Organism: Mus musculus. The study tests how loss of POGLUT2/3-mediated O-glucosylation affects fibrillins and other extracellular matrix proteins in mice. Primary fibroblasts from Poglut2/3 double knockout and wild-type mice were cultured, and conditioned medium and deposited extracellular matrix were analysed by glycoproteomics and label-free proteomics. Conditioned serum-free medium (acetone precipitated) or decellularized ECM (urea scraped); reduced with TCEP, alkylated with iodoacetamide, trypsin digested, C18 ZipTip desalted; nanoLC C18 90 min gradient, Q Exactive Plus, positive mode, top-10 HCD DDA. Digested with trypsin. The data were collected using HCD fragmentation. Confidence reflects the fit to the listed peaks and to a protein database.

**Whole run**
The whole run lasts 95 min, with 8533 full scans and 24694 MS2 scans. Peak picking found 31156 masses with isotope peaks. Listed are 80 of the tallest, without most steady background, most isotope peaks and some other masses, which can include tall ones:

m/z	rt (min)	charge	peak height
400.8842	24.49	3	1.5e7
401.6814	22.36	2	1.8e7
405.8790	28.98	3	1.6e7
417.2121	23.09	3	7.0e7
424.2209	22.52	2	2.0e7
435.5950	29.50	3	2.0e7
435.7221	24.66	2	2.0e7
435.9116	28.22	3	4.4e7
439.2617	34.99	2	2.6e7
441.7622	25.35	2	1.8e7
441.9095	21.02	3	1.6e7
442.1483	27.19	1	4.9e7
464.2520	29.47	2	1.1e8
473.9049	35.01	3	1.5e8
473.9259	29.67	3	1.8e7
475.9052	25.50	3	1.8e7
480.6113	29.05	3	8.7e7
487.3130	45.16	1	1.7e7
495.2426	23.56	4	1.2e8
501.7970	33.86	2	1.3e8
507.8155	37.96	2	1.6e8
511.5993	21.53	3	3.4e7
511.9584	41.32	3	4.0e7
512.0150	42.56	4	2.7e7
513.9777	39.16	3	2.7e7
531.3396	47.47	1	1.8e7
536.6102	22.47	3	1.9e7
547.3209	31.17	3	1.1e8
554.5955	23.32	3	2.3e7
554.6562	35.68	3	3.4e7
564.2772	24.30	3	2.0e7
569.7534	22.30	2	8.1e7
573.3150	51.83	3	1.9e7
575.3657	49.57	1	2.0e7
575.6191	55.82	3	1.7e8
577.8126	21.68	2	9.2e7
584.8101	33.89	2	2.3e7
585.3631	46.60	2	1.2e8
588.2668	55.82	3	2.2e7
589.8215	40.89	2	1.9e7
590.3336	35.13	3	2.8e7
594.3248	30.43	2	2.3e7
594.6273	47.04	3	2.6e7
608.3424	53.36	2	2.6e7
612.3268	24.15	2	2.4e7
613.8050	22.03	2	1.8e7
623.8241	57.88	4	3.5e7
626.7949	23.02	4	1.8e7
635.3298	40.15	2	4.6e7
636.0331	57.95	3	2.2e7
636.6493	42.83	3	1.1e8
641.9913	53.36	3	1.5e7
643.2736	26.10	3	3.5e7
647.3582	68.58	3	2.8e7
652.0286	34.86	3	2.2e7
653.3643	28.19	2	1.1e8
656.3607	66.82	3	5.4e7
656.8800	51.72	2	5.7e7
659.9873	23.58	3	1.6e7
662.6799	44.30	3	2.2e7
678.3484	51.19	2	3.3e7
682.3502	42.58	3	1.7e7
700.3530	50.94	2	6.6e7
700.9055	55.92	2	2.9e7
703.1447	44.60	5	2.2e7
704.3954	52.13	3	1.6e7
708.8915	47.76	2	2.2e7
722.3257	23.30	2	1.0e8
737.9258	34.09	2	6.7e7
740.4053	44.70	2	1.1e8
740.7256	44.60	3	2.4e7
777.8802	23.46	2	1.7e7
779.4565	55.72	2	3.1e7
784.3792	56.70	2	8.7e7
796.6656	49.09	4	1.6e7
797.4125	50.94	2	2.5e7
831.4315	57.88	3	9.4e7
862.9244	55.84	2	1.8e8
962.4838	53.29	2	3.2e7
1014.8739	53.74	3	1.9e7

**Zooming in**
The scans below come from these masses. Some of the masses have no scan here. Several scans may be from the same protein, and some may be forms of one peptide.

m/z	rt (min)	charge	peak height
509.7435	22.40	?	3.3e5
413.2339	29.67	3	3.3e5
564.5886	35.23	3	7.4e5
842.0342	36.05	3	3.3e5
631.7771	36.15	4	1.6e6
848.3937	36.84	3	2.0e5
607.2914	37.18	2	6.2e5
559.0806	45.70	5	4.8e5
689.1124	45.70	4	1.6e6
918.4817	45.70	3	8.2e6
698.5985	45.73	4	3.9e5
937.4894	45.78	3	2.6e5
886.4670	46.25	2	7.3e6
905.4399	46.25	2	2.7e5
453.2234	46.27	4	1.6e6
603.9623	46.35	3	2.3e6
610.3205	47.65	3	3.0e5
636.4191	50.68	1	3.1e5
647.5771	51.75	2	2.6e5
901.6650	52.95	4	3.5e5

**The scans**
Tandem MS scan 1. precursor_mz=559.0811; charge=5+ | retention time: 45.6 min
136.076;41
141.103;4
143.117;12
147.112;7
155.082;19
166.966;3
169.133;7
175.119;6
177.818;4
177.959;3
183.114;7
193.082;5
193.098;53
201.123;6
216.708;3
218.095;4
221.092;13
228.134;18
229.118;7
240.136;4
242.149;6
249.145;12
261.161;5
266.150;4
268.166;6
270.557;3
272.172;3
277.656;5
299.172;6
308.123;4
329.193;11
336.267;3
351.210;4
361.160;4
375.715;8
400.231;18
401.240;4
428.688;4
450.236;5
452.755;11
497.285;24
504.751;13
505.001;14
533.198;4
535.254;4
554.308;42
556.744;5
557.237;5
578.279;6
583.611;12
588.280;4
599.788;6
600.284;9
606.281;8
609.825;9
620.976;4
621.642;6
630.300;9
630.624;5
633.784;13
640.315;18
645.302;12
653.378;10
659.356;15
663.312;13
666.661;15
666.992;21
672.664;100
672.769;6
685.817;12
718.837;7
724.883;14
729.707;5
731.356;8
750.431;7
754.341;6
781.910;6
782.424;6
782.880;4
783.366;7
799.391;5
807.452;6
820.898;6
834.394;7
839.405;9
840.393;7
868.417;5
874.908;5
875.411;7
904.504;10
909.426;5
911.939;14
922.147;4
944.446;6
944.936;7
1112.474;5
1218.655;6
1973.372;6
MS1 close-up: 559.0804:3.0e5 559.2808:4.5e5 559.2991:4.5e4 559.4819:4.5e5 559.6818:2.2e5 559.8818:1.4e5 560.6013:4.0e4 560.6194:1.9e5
Fragment ions:
* 672.664 = y22(3+)
* 193.098 = a2
* 554.308 = y6
* 136.076 = immonium Y
* 497.285 = y5
* 155.082 = int PG
* 400.231 = y4
* 640.315 = y21(3+)
* 221.092 = b2
* 663.312 = b7
* 645.302 = b7-18
* 583.611 = y19(3+)
* 249.145 = y5(2+)
* 685.817 = y15(2+)
* 329.193 = y3
* 452.755 = y10(2+)
* 904.504 = y10
* 653.378 = y7
* 839.405 = y18(2+)
* 606.281 = b6
* 375.715 = y8(2+)
* 750.431 = y8
* 875.411 = y19(2+) M+1
* 807.452 = y9
* 268.166 = int GLP
* 944.446 = b20(2+)
* 242.149 = int LQ
* 754.341 = y16(2+)
* 299.172 = int GLQ
* 175.119 = y1
* 277.656 = y6(2+)
* 874.908 = y19(2+)
* 308.123 = b3
* 588.280 = b6-18
* 272.172 = y2
Proposed peptide: GYSGLQGLPGLAGLHGDQGAPGPVGPAGPR and a potassium ion in place of a proton (+37.956 Da), position not fixed by the fragments - 90%

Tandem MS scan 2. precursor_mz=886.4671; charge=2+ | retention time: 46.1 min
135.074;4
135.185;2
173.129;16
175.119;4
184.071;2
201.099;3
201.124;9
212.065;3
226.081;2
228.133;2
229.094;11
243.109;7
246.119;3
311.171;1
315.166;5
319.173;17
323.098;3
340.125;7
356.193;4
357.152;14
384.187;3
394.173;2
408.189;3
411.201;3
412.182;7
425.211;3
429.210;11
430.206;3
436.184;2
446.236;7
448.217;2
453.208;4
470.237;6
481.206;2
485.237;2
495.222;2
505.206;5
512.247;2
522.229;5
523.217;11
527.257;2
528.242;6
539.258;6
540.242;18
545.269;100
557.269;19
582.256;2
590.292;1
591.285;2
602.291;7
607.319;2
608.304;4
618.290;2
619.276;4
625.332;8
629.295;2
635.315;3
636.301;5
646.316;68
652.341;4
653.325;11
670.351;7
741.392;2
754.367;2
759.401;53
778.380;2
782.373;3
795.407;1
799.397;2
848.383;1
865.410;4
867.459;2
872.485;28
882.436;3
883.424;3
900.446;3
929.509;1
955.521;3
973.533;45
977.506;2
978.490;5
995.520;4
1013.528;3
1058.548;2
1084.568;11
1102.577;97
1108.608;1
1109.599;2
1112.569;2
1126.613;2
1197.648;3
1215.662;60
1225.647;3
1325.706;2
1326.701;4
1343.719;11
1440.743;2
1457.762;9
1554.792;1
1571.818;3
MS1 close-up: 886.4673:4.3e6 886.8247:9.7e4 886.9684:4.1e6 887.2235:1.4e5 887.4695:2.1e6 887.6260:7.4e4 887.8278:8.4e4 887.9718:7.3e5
Fragment ions:
* 545.269 = y5
* 1102.577 = y10
* 646.316 = y6
* 1215.662 = y11
* 759.401 = y7
* 973.533 = y9
* 872.485 = y8
* 557.269 = b5
* 540.242 = b5-17
* 319.173 = y3
* 173.129 = a2
* 357.152 = int NNQ
* 1084.568 = y10-18
* 229.094 = int NN
* 429.210 = b4
* 1343.719 = y12
* 653.325 = b6-17
* 1457.762 = y13
* 201.124 = b2
* 670.351 = b6
* 243.109 = int NQ
* 412.182 = b4-17
* 539.258 = b5-18
* 528.242 = y5-17
* 470.237 = int LNNQ
* 315.166 = b3
* 175.119 = y1
* 1326.701 = y12-17
* 356.193 = int NQI
* 652.341 = b6-18
* 995.520 = b9-18
* 1197.648 = y11-18
* 883.424 = b8-17
* 1571.818 = y14
* 782.373 = b7-17
* 955.521 = y9-18
* 882.436 = b8-18
* 900.446 = b8
* 411.201 = b4-18
* 201.099 = int NN-28
* 1013.528 = b9
* 430.206 = y4-18
* 629.295 = y6-17
* 527.257 = y5-18
* 1325.706 = y12-18
* 485.237 = int NQIE
* 448.217 = y4
* 1440.743 = y13-17
* 799.397 = b7
* 741.392 = y7-18
* 228.133 = int LN
* 1126.613 = b10
* 1108.608 = b10-18
* 1554.792 = y14-17
Proposed peptide: SLNNQIETLLTPEGSR - 99%

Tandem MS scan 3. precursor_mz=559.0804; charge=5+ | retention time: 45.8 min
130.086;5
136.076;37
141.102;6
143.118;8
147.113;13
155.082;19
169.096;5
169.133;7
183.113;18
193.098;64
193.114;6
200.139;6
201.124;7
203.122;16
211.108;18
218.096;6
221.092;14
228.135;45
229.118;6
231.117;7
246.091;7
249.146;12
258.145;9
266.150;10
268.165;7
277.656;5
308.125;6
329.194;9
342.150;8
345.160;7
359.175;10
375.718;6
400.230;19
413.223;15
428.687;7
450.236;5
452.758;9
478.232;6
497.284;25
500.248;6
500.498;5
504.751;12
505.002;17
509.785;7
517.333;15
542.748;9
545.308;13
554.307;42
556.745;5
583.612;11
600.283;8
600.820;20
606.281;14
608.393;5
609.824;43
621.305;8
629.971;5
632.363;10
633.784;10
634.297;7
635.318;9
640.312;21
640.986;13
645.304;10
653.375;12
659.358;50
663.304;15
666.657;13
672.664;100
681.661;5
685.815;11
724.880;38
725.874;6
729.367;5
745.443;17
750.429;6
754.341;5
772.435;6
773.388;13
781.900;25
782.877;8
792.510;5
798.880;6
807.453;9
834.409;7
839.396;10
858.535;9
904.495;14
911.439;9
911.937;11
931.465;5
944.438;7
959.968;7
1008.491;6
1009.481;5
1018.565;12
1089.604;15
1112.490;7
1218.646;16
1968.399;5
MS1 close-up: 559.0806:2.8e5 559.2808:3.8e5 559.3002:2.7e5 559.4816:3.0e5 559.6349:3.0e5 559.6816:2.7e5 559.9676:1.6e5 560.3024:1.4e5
Same precursor as scan 1 and at about the same time. A modification may sit on another residue here, which would move the fragments between the two sites. Recurring here: scan 1's y10, y10(2+), y15(2+), y16(2+), y18(2+), y19(3+), y21(3+) and y22(3+).
Fragment ions:
* 672.664 = y22(3+)
* 193.098 = a2
* 554.307 = y6
* 136.076 = immonium Y
* 497.284 = y5
* 640.312 = y21(3+)
* 155.082 = int PG
* 400.230 = y4
* 663.304 = b7
* 221.092 = b2
* 904.495 = y10
* 249.146 = y5(2+)
* 653.375 = y7
* 685.815 = y15(2+)
* 583.612 = y19(3+)
* 839.396 = y18(2+)
* 645.304 = b7-18
* 807.453 = y9
* 258.145 = int SGL
* 635.318 = a7
* 329.194 = y3
* 452.758 = y10(2+)
* 621.305 = y20(3+)
* 268.165 = int GLP
* 959.968 = y21(2+)
* 944.438 = b20(2+)
* 1008.491 = y22(2+)
* 750.429 = y8
* 375.718 = y8(2+)
* 141.102 = int AP-28
* 478.232 = b5
* 308.125 = b3
* 729.367 = y24(3+)
* 277.656 = y6(2+)
* 754.341 = y16(2+)
* 450.236 = a5
* 169.096 = int AP
* 931.465 = y20(2+)
Proposed peptide: GYSGLQGLPGLAGLHGDQGAPGPVGPAGPR with a calcium ion in place of two protons (+37.947 Da); the site is not settled - 90%

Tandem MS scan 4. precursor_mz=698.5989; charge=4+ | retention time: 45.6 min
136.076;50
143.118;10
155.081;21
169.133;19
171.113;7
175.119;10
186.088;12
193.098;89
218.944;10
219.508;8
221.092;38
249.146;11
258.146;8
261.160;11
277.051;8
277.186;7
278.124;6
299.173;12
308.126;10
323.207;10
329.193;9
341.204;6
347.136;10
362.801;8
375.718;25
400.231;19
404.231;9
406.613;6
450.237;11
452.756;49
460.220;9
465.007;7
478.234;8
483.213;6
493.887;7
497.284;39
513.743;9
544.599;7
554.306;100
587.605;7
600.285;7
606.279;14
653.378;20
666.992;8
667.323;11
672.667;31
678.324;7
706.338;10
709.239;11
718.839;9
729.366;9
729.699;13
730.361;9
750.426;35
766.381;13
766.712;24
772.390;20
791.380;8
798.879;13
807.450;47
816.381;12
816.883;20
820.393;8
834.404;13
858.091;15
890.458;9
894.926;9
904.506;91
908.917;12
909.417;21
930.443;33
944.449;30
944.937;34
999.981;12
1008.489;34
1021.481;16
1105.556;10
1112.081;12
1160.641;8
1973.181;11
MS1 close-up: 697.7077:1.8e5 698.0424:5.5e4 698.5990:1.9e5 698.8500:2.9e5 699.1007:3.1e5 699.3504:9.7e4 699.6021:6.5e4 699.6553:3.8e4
The same neutral mass as scan 3, at another charge and at about the same time. Shared peaks include scan 3's y8, y8(2+), y9, y10, y10(2+), y22(2+), y22(3+) and y24(3+).
Fragment ions:
* 554.306 = y6
* 904.506 = y10
* 193.098 = a2
* 136.076 = immonium Y
* 452.756 = y10(2+)
* 807.450 = y9
* 497.284 = y5
* 221.092 = b2
* 750.426 = y8
* 1008.489 = y22(2+)
* 672.667 = y22(3+)
* 944.449 = b20(2+)
* 375.718 = y8(2+)
* 155.081 = int PG
* 909.417 = b19(2+) M+1
* 653.378 = y7
* 816.883 = b17(2+) M+1
* 400.231 = y4
* 1021.481 = b22(2+)
* 606.279 = b6
* 729.699 = y24(3+) M+1
* 816.381 = b17(2+)
* 908.917 = b19(2+)
* 299.173 = int GLQ
* 186.088 = int QG
* 999.981 = y22-17(2+)
* 450.237 = a5
* 249.146 = y5(2+)
* 143.118 = int GL-28
* 308.126 = b3
* 175.119 = y1
* 347.136 = b4-18
* 460.220 = b5-18
* 404.231 = y9(2+)
* 329.193 = y3
* 729.366 = y24(3+)
* 478.234 = b5
* 258.146 = int SGL
* 171.113 = int GL
Proposed peptide: GYSGLQGLPGLAGLHGDQGAPGPVGPAGPR + a calcium ion in place of two protons (+37.947 Da) (site open) - 90%

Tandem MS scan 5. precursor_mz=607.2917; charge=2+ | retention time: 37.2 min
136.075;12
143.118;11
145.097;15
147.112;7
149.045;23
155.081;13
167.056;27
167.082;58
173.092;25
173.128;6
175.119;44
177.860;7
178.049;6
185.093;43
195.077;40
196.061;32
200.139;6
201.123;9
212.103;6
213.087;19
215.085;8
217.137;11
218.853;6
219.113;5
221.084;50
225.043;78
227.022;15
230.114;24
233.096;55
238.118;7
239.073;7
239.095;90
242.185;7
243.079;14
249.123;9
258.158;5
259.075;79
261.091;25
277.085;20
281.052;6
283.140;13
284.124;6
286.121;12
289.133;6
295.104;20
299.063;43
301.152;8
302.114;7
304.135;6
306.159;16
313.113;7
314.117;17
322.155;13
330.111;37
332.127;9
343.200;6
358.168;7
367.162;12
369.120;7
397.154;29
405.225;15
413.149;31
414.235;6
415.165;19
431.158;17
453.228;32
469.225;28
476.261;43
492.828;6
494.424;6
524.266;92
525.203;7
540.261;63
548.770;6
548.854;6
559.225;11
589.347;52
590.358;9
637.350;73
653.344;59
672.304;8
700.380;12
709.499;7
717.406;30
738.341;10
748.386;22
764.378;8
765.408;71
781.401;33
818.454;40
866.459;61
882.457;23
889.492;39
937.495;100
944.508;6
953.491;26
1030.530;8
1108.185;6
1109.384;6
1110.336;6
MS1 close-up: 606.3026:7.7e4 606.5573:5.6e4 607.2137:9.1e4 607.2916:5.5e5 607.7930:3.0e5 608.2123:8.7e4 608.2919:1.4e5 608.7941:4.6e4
Fragment ions:
* 937.495 = y8
* 524.266 = y4
* 259.075 = b2-18
* 637.350 = y5
* 765.408 = y6
* 866.459 = y7
* 175.119 = y1
* 330.111 = b3-18
* 453.228 = y3
* 748.386 = y6-17
* 277.085 = b2
* 213.087 = b2-64
* 431.158 = b4-18
* 306.159 = y2
* 283.140 = int ATQ-18
* 672.304 = b6-18
* 301.152 = int ATQ
* 289.133 = y2-17
* 343.200 = int TQL
* 414.235 = int ATQL
* 284.124 = b3-64
Proposed peptide: EM(+15.99)ATQLAFMR - 95%

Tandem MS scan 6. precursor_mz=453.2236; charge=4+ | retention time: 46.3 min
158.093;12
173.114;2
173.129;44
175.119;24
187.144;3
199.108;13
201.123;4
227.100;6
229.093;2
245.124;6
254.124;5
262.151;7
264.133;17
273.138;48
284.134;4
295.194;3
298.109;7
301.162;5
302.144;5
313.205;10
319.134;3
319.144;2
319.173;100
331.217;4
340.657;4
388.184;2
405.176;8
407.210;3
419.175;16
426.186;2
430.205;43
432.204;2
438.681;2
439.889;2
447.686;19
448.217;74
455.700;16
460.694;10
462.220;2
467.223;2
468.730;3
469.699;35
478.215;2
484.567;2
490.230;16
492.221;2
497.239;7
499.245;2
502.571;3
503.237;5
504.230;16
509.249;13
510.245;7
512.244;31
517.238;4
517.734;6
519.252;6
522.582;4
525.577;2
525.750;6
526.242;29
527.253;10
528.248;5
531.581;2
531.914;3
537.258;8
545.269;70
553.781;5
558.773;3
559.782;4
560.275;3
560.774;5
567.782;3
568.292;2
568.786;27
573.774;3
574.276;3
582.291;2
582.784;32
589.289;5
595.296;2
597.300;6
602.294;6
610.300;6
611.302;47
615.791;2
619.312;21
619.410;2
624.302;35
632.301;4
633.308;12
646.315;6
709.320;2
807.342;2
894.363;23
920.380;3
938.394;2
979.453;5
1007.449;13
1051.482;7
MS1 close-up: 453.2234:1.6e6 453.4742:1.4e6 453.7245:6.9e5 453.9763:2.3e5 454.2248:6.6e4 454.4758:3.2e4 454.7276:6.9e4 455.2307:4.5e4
Against scan 2, this peptide measures about 37.95 Da heavier. Shared peaks include scan 2's b2, y1, y3, y4, y5 and y6. Shifted by that mass: scan 2's b8 to 938.394, b9 to 1051.482.
Fragment ions:
* 319.173 = y3
* 448.217 = y4
* 545.269 = y5
* 273.138 = y5(2+)
* 173.129 = a2
* 430.205 = y4-18
* 175.119 = y1
* 264.133 = y5-18(2+)
* 199.108 = int TP
* 158.093 = y1-17
* 527.253 = y5-18
* 1051.482 = b9
* 262.151 = y2
* 646.315 = y6
* 245.124 = y2-17
* 302.144 = y3-17
* 301.162 = y3-18
* 528.248 = y5-17
* 201.123 = b2
* 920.380 = b8-18
* 229.093 = int NN
* 938.394 = b8
Proposed peptide: SLNNQIETLLTPEGSR with a calcium ion in place of two protons (+37.947 Da) (unlocalised) - 90%

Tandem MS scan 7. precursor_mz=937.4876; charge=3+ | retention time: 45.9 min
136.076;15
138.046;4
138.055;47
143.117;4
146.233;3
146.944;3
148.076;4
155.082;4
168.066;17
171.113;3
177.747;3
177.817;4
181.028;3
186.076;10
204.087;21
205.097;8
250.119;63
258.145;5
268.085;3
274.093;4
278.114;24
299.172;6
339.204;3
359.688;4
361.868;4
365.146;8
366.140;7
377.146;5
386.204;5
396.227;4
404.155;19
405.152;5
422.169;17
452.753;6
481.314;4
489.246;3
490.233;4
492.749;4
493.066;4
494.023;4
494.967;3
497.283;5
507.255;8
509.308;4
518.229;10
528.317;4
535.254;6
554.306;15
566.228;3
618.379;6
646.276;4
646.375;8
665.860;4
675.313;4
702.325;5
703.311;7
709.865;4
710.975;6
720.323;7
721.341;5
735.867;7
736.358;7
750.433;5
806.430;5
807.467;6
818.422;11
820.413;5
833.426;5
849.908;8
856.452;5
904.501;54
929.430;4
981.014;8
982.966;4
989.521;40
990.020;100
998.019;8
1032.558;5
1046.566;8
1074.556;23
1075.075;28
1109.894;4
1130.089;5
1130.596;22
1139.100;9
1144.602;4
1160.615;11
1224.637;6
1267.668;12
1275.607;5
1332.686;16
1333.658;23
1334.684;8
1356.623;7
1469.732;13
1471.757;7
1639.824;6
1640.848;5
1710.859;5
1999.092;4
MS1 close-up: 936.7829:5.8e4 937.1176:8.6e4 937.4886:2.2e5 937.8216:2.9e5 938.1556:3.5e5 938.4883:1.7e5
Relative to scan 1, this peptide measures about 19.07 Da heavier. The peaks in common include scan 1's y5, y6, y8, y10 and y10(2+).
Fragment ions:
* 250.119 = a2
* 904.501 = y10
* 989.521 = y22(2+)
* 278.114 = b2
* 1074.556 = y24(2+)
* 404.155 = b4-18
* 422.169 = b4
* 1332.686 = y15
* 136.076 = immonium Y
* 554.306 = y6
* 1469.732 = y16
* 1160.615 = y13
* 507.255 = a5
* 365.146 = b3
* 981.014 = y22-17(2+)
* 720.323 = b7
* 703.311 = b7-17
* 452.753 = y10(2+)
* 1639.824 = y18
* 299.172 = int GLQ
* 535.254 = b5
* 1130.089 = y25-17(2+)
* 1032.558 = y12
* 833.426 = b8
* 1710.859 = y19
* 497.283 = y5
* 750.433 = y8
* 258.145 = int SGL
* 386.204 = int SGLQ
* 820.413 = y18(2+)
* 702.325 = b7-18
* 396.227 = int QGLP
* 143.117 = int GL-28
* 646.276 = b6-17
* 509.308 = int PGLAGL
* 155.082 = int PG
* 171.113 = int GL
* 339.204 = int PGLA
Proposed peptide: (+57.02)-GYSGLQGLPGLAGLHGDQGAPGPVGPAGPR - 60%

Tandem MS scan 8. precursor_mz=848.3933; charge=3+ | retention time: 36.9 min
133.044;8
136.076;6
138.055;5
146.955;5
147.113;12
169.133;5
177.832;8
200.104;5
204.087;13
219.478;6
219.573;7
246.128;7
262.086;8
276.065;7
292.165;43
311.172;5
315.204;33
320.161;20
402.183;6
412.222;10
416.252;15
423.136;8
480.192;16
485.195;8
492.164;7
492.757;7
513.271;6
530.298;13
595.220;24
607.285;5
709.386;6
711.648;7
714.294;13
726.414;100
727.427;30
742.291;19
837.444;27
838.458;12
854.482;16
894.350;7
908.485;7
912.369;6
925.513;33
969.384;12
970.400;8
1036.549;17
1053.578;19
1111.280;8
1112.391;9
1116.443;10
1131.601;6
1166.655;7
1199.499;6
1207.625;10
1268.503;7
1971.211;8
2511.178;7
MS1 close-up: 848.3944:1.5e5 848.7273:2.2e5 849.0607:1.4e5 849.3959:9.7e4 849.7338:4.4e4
Fragment ions:
* 726.414 = y7
* 292.165 = a2
* 925.513 = y9
* 315.204 = y3
* 837.444 = y8-17
* 595.220 = b4
* 320.161 = b2
* 1053.578 = y10
* 742.291 = b5
* 1036.549 = y10-17
* 854.482 = y8
* 480.192 = b3
* 416.252 = y4
* 530.298 = y5
* 714.294 = a5
* 969.384 = b8-18
* 147.113 = y1
* 1116.443 = b9
* 412.222 = int PVNT
* 133.044 = immonium C(cam)
* 262.086 = int TC(+57.02)
* 423.136 = int C(+57.02)DF
* 908.485 = y9-17
* 276.065 = int C(+57.02)D
* 1166.655 = y11
* 136.076 = immonium Y
* 402.183 = int C(+57.02)IQ
* 912.369 = b7-18
* 709.386 = y7-17
* 513.271 = y5-17
* 311.172 = int PVN
* 200.104 = int QA
Proposed peptide: (+57.02)-VYC(+57.02)DFSTGETC(+57.02)IQAQPVNTPAK - 75%

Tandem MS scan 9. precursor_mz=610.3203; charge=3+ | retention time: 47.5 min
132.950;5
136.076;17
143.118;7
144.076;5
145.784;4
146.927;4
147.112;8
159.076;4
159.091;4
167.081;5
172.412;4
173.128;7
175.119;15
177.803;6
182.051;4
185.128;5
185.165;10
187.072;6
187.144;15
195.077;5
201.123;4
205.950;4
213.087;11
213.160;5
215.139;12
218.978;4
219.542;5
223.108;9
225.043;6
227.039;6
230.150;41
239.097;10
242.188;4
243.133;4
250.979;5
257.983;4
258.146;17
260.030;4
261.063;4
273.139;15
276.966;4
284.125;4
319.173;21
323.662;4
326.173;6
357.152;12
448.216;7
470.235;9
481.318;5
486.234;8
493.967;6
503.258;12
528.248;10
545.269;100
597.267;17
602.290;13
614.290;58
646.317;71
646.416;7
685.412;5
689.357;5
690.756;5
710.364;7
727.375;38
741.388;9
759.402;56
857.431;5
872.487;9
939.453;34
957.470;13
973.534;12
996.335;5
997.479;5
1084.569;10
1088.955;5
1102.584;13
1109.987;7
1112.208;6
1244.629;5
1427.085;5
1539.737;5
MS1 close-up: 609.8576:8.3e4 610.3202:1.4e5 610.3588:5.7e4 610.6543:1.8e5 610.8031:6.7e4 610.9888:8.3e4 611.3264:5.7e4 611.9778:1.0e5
Against scan 2, this peptide measures about 57.02 Da heavier. Shared peaks include that scan's y3, y4, y5, y6, y7, y8, y9 and y10. Shifted by that mass: that scan's b2 to 258.146, b4 to 486.234, b5 to 614.290, b6 to 727.375, b8 to 957.470.
Fragment ions:
* 545.269 = y5
* 646.317 = y6
* 614.290 = b5
* 759.402 = y7
* 230.150 = a2
* 727.375 = b6
* 939.453 = b8-18
* 319.173 = y3
* 258.146 = b2
* 597.267 = b5-17
* 187.144 = int TL-28
* 175.119 = y1
* 273.139 = y5(2+)
* 957.470 = b8
* 1102.584 = y10
* 973.534 = y9
* 215.139 = int TL
* 357.152 = int NNQ
* 528.248 = y5-17
* 1084.569 = y10-18
* 872.487 = y8
* 470.235 = int LNNQ
* 741.388 = y7-18
* 486.234 = b4
* 448.216 = y4
* 187.072 = int EG
* 243.133 = int IE
* 159.076 = int EG-28
* 323.662 = y6(2+)
* 284.125 = int PEG
Proposed peptide: (+57.02)-SLNNQIETLLTPEGSR - 60%

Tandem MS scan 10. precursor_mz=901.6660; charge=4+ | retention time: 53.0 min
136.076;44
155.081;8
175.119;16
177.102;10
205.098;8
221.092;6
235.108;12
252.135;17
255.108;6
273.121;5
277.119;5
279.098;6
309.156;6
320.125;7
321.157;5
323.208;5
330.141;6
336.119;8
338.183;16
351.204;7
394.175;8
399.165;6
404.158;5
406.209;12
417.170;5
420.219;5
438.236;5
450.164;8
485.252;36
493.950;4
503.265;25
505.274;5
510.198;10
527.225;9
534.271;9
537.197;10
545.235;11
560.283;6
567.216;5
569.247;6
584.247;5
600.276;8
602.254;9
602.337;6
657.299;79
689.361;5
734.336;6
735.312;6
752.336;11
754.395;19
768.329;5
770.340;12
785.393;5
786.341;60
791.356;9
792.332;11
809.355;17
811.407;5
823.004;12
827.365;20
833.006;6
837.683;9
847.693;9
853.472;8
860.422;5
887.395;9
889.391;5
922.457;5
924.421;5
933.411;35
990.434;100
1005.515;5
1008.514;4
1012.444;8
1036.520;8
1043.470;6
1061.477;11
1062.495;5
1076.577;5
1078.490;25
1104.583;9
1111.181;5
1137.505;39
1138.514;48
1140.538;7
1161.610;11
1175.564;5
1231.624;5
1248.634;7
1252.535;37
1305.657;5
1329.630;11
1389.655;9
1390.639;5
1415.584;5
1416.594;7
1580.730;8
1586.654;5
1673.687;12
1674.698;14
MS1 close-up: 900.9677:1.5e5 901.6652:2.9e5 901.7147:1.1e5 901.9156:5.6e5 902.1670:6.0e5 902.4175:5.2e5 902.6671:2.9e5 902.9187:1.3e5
Fragment ions:
* 990.434 = y8
* 657.299 = y5
* 786.341 = y6
* 1138.514 = y9 M+1
* 136.076 = immonium Y
* 1137.505 = y9
* 1252.535 = y10
* 485.252 = y3
* 933.411 = y7
* 503.265 = int PPGPPG
* 1078.490 = b13
* 827.365 = b10
* 809.355 = b10-18
* 252.135 = int GPP
* 175.119 = y1
* 338.183 = y2
* 1674.698 = y15 M+1
* 406.209 = int PGPPG
* 1673.687 = y15
* 770.340 = b9
* 1329.630 = b16
* 752.336 = b9-18
* 545.235 = b6
* 1061.477 = b13-17
* 177.102 = int FG-28
* 527.225 = b6-18
* 602.254 = b7
* 1012.444 = y19(2+)
* 336.119 = int GYD
* 600.276 = y4
* 205.098 = int FG
* 1580.730 = b19
* 155.081 = int GP
* 320.125 = int DFG
* 1416.594 = y11 M+1
* 351.204 = int PPGV
* 255.108 = b3-18
* 279.098 = int YD
* 569.247 = y9(2+)
* 399.165 = b5-18
* 221.092 = int GY
* 309.156 = int GPPG
* 330.141 = b4
* 277.119 = int FE
* 505.274 = int PGPPGV
* 768.329 = y6-18
* 1586.654 = y14
* 438.236 = int PPGVS
* 273.121 = b3
* 321.157 = y2-17
* 924.421 = b11
* 417.170 = b5
* 584.247 = b7-18
* 1415.584 = y11
Proposed peptide: GSQGSQGPAGPPGPPGPPGPPGVSGGGYDFGFEGDFYR - 99%

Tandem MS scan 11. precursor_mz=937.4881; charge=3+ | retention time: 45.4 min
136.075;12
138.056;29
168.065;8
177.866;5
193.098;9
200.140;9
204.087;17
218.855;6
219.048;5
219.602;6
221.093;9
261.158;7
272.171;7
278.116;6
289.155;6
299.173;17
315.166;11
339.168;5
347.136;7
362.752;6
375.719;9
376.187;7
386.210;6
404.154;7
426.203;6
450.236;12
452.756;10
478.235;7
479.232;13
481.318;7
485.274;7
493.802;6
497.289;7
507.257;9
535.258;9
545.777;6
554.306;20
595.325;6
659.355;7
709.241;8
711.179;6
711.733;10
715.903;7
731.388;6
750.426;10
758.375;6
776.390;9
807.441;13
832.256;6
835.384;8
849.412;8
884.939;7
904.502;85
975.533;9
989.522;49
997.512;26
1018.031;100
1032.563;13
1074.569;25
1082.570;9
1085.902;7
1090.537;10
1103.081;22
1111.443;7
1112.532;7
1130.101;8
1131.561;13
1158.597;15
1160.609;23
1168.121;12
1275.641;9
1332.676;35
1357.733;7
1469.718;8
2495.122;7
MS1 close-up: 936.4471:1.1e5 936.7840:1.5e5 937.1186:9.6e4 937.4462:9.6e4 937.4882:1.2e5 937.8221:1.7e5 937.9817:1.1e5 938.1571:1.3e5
Fragment ions:
* 1018.031 = y22(2+)
* 904.502 = y10
* 1332.676 = y15
* 1074.569 = y23(2+)
* 1160.609 = y13
* 1103.081 = y24(2+)
* 554.306 = y6
* 299.173 = int GLQ
* 1158.597 = y25-17(2+)
* 1032.563 = y12
* 807.441 = y9
* 450.236 = a5
* 136.075 = immonium Y
* 750.426 = y8
* 452.756 = y10(2+)
* 193.098 = a2
* 1275.641 = y14
* 776.390 = b8
* 221.093 = b2
* 375.719 = y8(2+)
* 975.533 = y11
* 347.136 = b4-18
* 272.171 = y2
* 497.289 = y5
* 478.235 = b5
* 758.375 = b8-18
* 731.388 = b15-17(2+)
Proposed peptide: GYSGLQGLPGLAGLH(+57.02)GDQGAPGPVGPAGPR - 35%; or (+57.02)-GYSGLQGLPGLAGLHGDQGAPGPVGPAGPR - 10%
The doubt is over which residue is modified.

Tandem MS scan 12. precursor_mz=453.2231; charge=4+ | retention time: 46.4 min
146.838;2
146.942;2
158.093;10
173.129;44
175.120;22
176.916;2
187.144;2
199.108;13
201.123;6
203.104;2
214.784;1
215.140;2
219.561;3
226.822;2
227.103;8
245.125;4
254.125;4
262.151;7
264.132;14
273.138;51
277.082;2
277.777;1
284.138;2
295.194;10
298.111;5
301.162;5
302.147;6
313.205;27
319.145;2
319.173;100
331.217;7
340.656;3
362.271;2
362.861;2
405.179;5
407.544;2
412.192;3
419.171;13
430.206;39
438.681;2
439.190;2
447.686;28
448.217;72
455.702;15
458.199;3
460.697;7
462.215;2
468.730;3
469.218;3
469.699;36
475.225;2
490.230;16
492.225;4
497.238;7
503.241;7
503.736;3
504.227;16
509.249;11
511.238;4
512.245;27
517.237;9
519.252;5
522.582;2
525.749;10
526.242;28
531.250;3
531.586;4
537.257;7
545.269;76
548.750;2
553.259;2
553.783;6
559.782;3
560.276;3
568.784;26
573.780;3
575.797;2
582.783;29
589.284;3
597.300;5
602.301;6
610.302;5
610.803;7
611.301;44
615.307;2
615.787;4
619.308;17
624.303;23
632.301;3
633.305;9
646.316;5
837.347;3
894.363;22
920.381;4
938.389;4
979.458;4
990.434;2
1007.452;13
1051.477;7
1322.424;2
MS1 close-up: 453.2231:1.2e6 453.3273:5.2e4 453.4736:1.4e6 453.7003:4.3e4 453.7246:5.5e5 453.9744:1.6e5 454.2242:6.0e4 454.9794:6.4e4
Same precursor as scan 6 and at about the same time. Shared peaks include scan 6's b9, y1, y2, y3, y4, y5, y5(2+) and y6.
Fragment ions:
* 319.173 = y3
* 545.269 = y5
* 448.217 = y4
* 273.138 = y5(2+)
* 173.129 = a2
* 430.206 = y4-18
* 175.120 = y1
* 264.132 = y5-18(2+)
* 199.108 = int TP
* 158.093 = y1-17
* 227.103 = int PE
* 1051.477 = b9
* 262.151 = y2
* 201.123 = b2
* 302.147 = y3-17
* 301.162 = y3-18
* 646.316 = y6
* 245.125 = y2-17
* 920.381 = b8-18
* 938.389 = b8
* 837.347 = b7
* 187.144 = int TL-28
* 215.140 = int TL
Proposed peptide: SLNNQIETLLTPEGSR with a calcium ion in place of two protons (+37.947 Da); the site is not settled - 90%

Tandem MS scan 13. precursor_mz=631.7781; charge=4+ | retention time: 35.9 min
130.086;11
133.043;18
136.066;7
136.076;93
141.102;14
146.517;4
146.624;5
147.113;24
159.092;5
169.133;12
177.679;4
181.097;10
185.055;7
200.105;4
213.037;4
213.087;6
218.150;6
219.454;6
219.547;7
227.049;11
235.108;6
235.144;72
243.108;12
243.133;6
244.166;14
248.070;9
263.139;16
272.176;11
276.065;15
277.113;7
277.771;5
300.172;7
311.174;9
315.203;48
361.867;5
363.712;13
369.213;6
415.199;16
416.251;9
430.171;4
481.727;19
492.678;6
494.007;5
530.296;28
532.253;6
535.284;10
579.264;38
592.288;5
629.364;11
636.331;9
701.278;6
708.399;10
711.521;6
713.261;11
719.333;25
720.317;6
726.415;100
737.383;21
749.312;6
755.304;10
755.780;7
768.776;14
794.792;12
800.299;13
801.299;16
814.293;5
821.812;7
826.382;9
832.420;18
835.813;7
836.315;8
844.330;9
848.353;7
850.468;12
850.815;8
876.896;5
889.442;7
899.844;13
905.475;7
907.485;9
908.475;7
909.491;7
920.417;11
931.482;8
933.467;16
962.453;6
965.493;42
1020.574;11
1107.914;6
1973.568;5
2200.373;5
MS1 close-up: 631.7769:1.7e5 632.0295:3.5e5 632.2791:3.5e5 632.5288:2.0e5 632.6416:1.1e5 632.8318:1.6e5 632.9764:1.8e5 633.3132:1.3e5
Fragment ions:
* 726.415 = y7
* 136.076 = immonium Y
* 235.144 = a2
* 315.203 = y3
* 530.296 = y5
* 147.113 = y1
* 133.043 = immonium C(cam)
* 263.139 = b2
* 363.712 = y7(2+)
* 920.417 = y17(2+)
* 130.086 = y1-17
* 629.364 = y6
* 708.399 = y7-18
* 311.174 = int PVN
* 826.382 = y15(2+)
* 416.251 = y4
* 218.150 = y2
* 876.896 = y16(2+)
Proposed peptide: VYC(+57.02)DFSTGETC(+57.02)IQAQPVNTPAK + a calcium ion in place of two protons (+37.947 Da) (site open) - 90%

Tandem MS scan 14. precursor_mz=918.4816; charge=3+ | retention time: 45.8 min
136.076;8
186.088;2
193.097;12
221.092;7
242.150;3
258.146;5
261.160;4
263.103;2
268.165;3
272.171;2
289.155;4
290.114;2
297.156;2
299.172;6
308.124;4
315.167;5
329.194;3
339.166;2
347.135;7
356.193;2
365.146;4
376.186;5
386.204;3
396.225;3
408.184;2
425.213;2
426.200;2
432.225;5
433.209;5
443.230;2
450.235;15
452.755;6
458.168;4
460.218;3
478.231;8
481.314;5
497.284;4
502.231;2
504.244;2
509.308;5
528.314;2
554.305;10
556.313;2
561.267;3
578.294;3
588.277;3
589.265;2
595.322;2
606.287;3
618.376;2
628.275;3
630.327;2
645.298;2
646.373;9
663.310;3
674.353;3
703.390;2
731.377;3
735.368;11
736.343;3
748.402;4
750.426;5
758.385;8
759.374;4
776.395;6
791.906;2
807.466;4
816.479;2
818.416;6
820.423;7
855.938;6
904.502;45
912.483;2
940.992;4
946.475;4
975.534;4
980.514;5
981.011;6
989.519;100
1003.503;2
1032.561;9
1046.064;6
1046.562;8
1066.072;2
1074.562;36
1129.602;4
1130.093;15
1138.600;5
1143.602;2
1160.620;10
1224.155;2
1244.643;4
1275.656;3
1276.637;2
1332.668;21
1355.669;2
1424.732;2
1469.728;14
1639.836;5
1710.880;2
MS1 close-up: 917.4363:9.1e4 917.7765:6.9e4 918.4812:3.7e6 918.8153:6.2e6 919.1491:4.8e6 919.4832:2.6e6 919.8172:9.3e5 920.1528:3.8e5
Compared with scan 3, the neutral mass is about 37.94 Da lighter. The peaks in common include that scan's b5, b7, y3, y5, y6, y8, y10 and y10(2+). Moved by the same mass, divided by the ion's charge: scan 3's y16(2+) to 735.368, y18(2+) to 820.423, y20(2+) to 912.483, y21(2+) to 940.992, y22(2+) to 989.519.
Fragment ions:
* 989.519 = y22(2+)
* 904.502 = y10
* 1074.562 = y24(2+)
* 1332.668 = y15
* 450.235 = a5
* 1130.093 = y25-17(2+)
* 1469.728 = y16
* 193.097 = a2
* 735.368 = y16(2+)
* 554.305 = y6
* 1160.620 = y13
* 1032.561 = y12
* 478.231 = b5
* 1046.562 = y23(2+) M+1
* 758.385 = b8-18
* 136.076 = immonium Y
* 347.135 = b4-18
* 820.423 = y18(2+)
* 221.092 = b2
* 855.938 = y19(2+)
* 981.011 = y22-17(2+)
* 299.172 = int GLQ
* 452.755 = y10(2+)
* 776.395 = b8
* 1046.064 = y23(2+)
* 509.308 = int PGLAGL
* 1639.836 = y18
* 1138.600 = y25(2+)
* 980.514 = y22-18(2+)
* 258.146 = int SGL
* 750.426 = y8
* 1129.602 = y25-18(2+)
* 365.146 = b4
* 748.402 = a8
* 308.124 = b3
* 497.284 = y5
* 940.992 = y21(2+)
* 759.374 = b8-17
* 975.534 = y11
* 1275.656 = y14
* 396.225 = int QGLP
* 242.150 = int LQ
* 460.218 = b5-18
* 663.310 = b7
* 731.377 = b16-17(2+)
* 606.287 = b6
* 329.194 = y3
* 578.294 = a6
* 386.204 = int SGLQ
* 268.165 = int GLP
* 588.277 = b6-18
* 1143.602 = y13-17
* 912.483 = y20(2+)
* 290.114 = b3-18
* 589.265 = b6-17
* 645.298 = b7-18
* 356.193 = int GLQG
* 1710.880 = y19
* 272.171 = y2
* 791.906 = y17(2+)
* 186.088 = int QG
Proposed peptide: GYSGLQGLPGLAGLHGDQGAPGPVGPAGPR - 99%

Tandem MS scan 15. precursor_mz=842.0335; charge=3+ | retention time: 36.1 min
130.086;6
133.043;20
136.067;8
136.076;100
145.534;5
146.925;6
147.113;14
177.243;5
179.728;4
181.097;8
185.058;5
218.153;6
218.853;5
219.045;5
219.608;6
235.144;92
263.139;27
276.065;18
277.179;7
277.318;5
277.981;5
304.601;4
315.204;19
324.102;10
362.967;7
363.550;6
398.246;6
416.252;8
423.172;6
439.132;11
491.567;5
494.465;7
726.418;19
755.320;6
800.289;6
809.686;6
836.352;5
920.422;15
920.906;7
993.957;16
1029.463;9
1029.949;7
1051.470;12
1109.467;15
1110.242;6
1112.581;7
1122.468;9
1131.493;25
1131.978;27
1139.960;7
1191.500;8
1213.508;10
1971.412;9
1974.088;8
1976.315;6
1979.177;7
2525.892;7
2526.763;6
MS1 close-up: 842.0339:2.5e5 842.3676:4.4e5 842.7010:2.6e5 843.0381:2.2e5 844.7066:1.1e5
Fragment ions:
* 136.076 = immonium Y
* 235.144 = a2
* 263.139 = b2
* 1131.493 = y20(2+)
* 133.043 = immonium C(cam)
* 315.204 = y3
* 726.418 = y7
* 276.065 = int C(+57.02)D
* 993.957 = y18(2+)
* 920.422 = y17(2+)
* 147.113 = y1
* 1051.470 = y19(2+)
* 439.132 = int YC(+57.02)D
* 324.102 = int YC(+57.02)
* 1122.468 = y20-18(2+)
* 416.252 = y4
* 398.246 = y4-18
* 423.172 = b3
* 130.086 = y1-17
* 218.153 = y2
* 836.352 = precursor-17(3+)
Proposed peptide: VYC(+57.02)DFSTGETC(+57.02)IQAQPVNTPAK + a calcium ion in place of two protons (+37.947 Da) (site open) - 40%

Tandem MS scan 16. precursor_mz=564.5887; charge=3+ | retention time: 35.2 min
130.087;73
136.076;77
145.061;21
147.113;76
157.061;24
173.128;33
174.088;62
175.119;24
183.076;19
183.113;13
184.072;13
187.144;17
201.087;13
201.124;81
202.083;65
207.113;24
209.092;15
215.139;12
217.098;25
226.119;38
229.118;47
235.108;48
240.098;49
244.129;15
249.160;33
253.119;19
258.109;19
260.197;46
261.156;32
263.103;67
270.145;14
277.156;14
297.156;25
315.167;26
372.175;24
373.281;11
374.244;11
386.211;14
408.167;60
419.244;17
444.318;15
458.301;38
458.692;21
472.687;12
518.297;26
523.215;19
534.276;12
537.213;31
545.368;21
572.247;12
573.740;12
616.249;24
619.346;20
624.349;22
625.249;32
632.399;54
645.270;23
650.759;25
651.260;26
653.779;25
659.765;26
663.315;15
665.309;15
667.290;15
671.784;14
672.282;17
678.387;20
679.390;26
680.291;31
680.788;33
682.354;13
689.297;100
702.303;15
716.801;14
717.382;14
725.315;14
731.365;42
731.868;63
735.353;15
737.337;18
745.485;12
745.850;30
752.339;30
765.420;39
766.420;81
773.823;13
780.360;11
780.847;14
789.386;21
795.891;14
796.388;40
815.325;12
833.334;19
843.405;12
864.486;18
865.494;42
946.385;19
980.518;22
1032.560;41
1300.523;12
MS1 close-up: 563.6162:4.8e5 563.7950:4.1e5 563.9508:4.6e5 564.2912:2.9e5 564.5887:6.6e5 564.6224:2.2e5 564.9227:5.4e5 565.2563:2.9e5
Fragment ions:
* 689.297 = y12(2+)
* 136.076 = immonium Y
* 147.113 = y1
* 130.087 = y1-17
* 202.083 = b2
* 174.088 = a2
* 731.365 = y7-17
* 680.788 = y12-17(2+)
* 261.156 = y2
* 680.291 = y12-18(2+)
* 518.297 = y5
* 315.167 = b3
* 297.156 = b3-18
* 653.779 = y11(2+)
* 645.270 = y11-17(2+)
* 619.346 = y6
* 244.129 = y2-17
* 780.847 = y14-17(2+)
* 184.072 = b2-18
* 815.325 = b7
* 572.247 = y10(2+)
* 374.244 = y3
Proposed peptide: NSIAYLDEETGSLNK plus a calcium ion in place of two protons (+37.947 Da), site not determined - 90%

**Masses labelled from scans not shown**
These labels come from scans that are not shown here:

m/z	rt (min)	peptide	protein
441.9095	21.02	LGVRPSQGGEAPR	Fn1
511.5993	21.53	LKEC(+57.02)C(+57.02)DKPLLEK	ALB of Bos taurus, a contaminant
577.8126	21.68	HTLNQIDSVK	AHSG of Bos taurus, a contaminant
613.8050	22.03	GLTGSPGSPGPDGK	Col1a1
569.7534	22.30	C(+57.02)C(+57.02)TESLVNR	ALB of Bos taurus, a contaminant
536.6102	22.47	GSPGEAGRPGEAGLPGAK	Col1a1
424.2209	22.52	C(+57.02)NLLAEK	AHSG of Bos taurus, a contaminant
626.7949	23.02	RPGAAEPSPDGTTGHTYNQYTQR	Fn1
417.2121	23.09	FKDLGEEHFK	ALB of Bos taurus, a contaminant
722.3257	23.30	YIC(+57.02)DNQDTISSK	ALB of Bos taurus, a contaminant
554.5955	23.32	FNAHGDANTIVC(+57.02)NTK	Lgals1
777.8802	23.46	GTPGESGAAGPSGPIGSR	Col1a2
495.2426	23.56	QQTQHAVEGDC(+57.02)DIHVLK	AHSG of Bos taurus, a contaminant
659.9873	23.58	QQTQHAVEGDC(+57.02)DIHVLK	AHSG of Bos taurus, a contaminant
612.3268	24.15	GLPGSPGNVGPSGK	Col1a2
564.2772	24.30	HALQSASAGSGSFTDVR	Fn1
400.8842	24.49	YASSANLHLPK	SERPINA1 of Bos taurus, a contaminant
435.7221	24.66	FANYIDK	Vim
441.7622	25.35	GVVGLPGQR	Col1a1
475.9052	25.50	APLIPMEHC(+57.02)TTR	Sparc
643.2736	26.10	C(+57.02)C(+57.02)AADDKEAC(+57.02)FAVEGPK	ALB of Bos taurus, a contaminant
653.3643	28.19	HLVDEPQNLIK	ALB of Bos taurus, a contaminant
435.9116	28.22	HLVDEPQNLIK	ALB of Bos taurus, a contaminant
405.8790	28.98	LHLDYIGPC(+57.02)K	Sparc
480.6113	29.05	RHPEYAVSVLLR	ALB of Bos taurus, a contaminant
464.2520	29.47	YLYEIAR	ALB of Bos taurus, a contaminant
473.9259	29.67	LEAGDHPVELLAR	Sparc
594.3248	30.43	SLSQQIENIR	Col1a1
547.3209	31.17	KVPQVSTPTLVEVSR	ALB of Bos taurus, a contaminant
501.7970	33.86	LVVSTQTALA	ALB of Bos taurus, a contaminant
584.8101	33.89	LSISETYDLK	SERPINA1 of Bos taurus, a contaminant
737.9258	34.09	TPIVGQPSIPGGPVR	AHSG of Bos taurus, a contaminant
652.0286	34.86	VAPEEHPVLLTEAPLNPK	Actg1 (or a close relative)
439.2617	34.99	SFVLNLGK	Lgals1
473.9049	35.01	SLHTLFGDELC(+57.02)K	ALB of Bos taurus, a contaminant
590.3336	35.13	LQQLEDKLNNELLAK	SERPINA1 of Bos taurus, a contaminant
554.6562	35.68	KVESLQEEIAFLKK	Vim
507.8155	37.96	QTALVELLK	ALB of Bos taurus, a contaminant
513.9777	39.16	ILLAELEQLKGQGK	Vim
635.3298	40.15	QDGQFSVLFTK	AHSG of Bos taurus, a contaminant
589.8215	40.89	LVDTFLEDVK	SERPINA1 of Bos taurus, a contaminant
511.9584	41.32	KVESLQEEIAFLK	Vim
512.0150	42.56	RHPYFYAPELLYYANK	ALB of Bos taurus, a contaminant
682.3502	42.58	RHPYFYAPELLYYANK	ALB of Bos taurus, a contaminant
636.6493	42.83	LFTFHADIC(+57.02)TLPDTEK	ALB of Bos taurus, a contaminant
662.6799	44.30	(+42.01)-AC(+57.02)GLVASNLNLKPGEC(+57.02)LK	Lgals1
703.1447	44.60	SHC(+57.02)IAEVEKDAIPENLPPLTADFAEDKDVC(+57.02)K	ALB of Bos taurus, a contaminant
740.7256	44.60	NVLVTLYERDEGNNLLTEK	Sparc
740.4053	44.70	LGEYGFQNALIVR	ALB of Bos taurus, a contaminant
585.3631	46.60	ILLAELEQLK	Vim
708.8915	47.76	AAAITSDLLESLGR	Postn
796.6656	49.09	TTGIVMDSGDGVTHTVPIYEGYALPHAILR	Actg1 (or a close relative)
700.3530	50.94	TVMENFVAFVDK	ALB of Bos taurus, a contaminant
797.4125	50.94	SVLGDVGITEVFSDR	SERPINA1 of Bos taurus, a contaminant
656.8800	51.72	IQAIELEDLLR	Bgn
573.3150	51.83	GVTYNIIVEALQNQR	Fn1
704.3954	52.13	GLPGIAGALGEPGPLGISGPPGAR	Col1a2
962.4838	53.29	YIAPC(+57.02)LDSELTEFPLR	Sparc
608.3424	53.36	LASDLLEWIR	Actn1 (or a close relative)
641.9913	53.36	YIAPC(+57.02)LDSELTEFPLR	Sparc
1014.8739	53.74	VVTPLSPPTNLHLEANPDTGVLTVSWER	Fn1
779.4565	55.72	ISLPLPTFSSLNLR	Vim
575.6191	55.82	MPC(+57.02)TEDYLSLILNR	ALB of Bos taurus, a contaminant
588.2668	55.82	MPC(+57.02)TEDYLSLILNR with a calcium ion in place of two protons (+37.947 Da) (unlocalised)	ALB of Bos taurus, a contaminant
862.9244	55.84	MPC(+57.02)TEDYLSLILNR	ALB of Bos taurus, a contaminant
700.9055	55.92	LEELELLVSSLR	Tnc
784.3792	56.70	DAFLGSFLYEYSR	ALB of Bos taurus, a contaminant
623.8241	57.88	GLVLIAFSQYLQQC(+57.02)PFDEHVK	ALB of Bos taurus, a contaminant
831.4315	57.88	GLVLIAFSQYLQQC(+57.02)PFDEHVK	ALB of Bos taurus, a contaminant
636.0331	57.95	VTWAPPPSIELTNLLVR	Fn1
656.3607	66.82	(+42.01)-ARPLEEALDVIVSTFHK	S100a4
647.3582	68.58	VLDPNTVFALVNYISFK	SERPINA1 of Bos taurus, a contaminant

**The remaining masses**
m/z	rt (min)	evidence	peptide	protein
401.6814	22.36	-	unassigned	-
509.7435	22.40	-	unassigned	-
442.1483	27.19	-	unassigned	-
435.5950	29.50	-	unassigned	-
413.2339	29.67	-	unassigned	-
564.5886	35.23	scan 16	NSIAYLDEETGSLNK, carrying a calcium ion in place of two protons (+37.947 Da) at an undetermined site	Col1a2
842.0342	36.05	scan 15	VYC(+57.02)DFSTGETC(+57.02)IQAQPVNTPAK and a calcium ion in place of two protons (+37.947 Da), position not fixed by the fragments (only a guess)	Col1a2, if the peptide is right
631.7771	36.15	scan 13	VYC(+57.02)DFSTGETC(+57.02)IQAQPVNTPAK with a calcium ion in place of two protons (+37.947 Da) (unlocalised)	Col1a2
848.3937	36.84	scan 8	(+57.02)-VYC(+57.02)DFSTGETC(+57.02)IQAQPVNTPAK (uncertain)	Col1a2, if the peptide is right
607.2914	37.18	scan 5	EM(+15.99)ATQLAFMR	Col1a2
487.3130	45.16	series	likely a PEG-type polymer or detergent, one of a series with steps of C2H4O	-
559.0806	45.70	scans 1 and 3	GYSGLQGLPGLAGLHGDQGAPGPVGPAGPR with a calcium ion in place of two protons (+37.947 Da) (unlocalised)	Col1a2
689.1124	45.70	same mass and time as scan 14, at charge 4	GYSGLQGLPGLAGLHGDQGAPGPVGPAGPR	Col1a2
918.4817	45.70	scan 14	GYSGLQGLPGLAGLHGDQGAPGPVGPAGPR	Col1a2
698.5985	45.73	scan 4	GYSGLQGLPGLAGLHGDQGAPGPVGPAGPR with a calcium ion in place of two protons (+37.947 Da) (unlocalised)	Col1a2
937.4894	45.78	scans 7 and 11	(+57.02)-GYSGLQGLPGLAGLHGDQGAPGPVGPAGPR (uncertain)	Col1a2, if the peptide is right
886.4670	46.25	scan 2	SLNNQIETLLTPEGSR	Col1a2
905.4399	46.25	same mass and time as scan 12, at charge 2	SLNNQIETLLTPEGSR and a calcium ion in place of two protons (+37.947 Da), position not fixed by the fragments	Col1a2
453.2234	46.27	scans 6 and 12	SLNNQIETLLTPEGSR with a calcium ion in place of two protons (+37.947 Da); the site is not settled	Col1a2
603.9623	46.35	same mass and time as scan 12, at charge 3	SLNNQIETLLTPEGSR with a calcium ion in place of two protons (+37.947 Da); the site is not settled	Col1a2
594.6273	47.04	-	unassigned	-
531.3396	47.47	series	likely a PEG-type polymer or detergent, one of a series with steps of C2H4O	-
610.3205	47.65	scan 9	(+57.02)-SLNNQIETLLTPEGSR (uncertain)	Col1a2, if the peptide is right
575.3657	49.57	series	likely a PEG-type polymer or detergent, one of a series with steps of C2H4O	-
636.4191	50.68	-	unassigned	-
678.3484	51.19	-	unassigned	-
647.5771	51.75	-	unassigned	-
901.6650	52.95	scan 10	GSQGSQGPAGPPGPPGPPGPPGVSGGGYDFGFEGDFYR	Col1a2

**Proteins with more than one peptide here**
- Scans 1, 2, 3, 4, 5, 6, 10, 12, 13, 14 and 16: 6 peptides of Collagen alpha-2(I) chain (Col1a2, Q01149). These scans cover residues 1030-1059, 1087-1124, 1147-1162, 1199-1220, 1255-1264 and 1280-1294 of its 1372 residues. Scans 7, 8, 9, 11 and 15 may belong here too.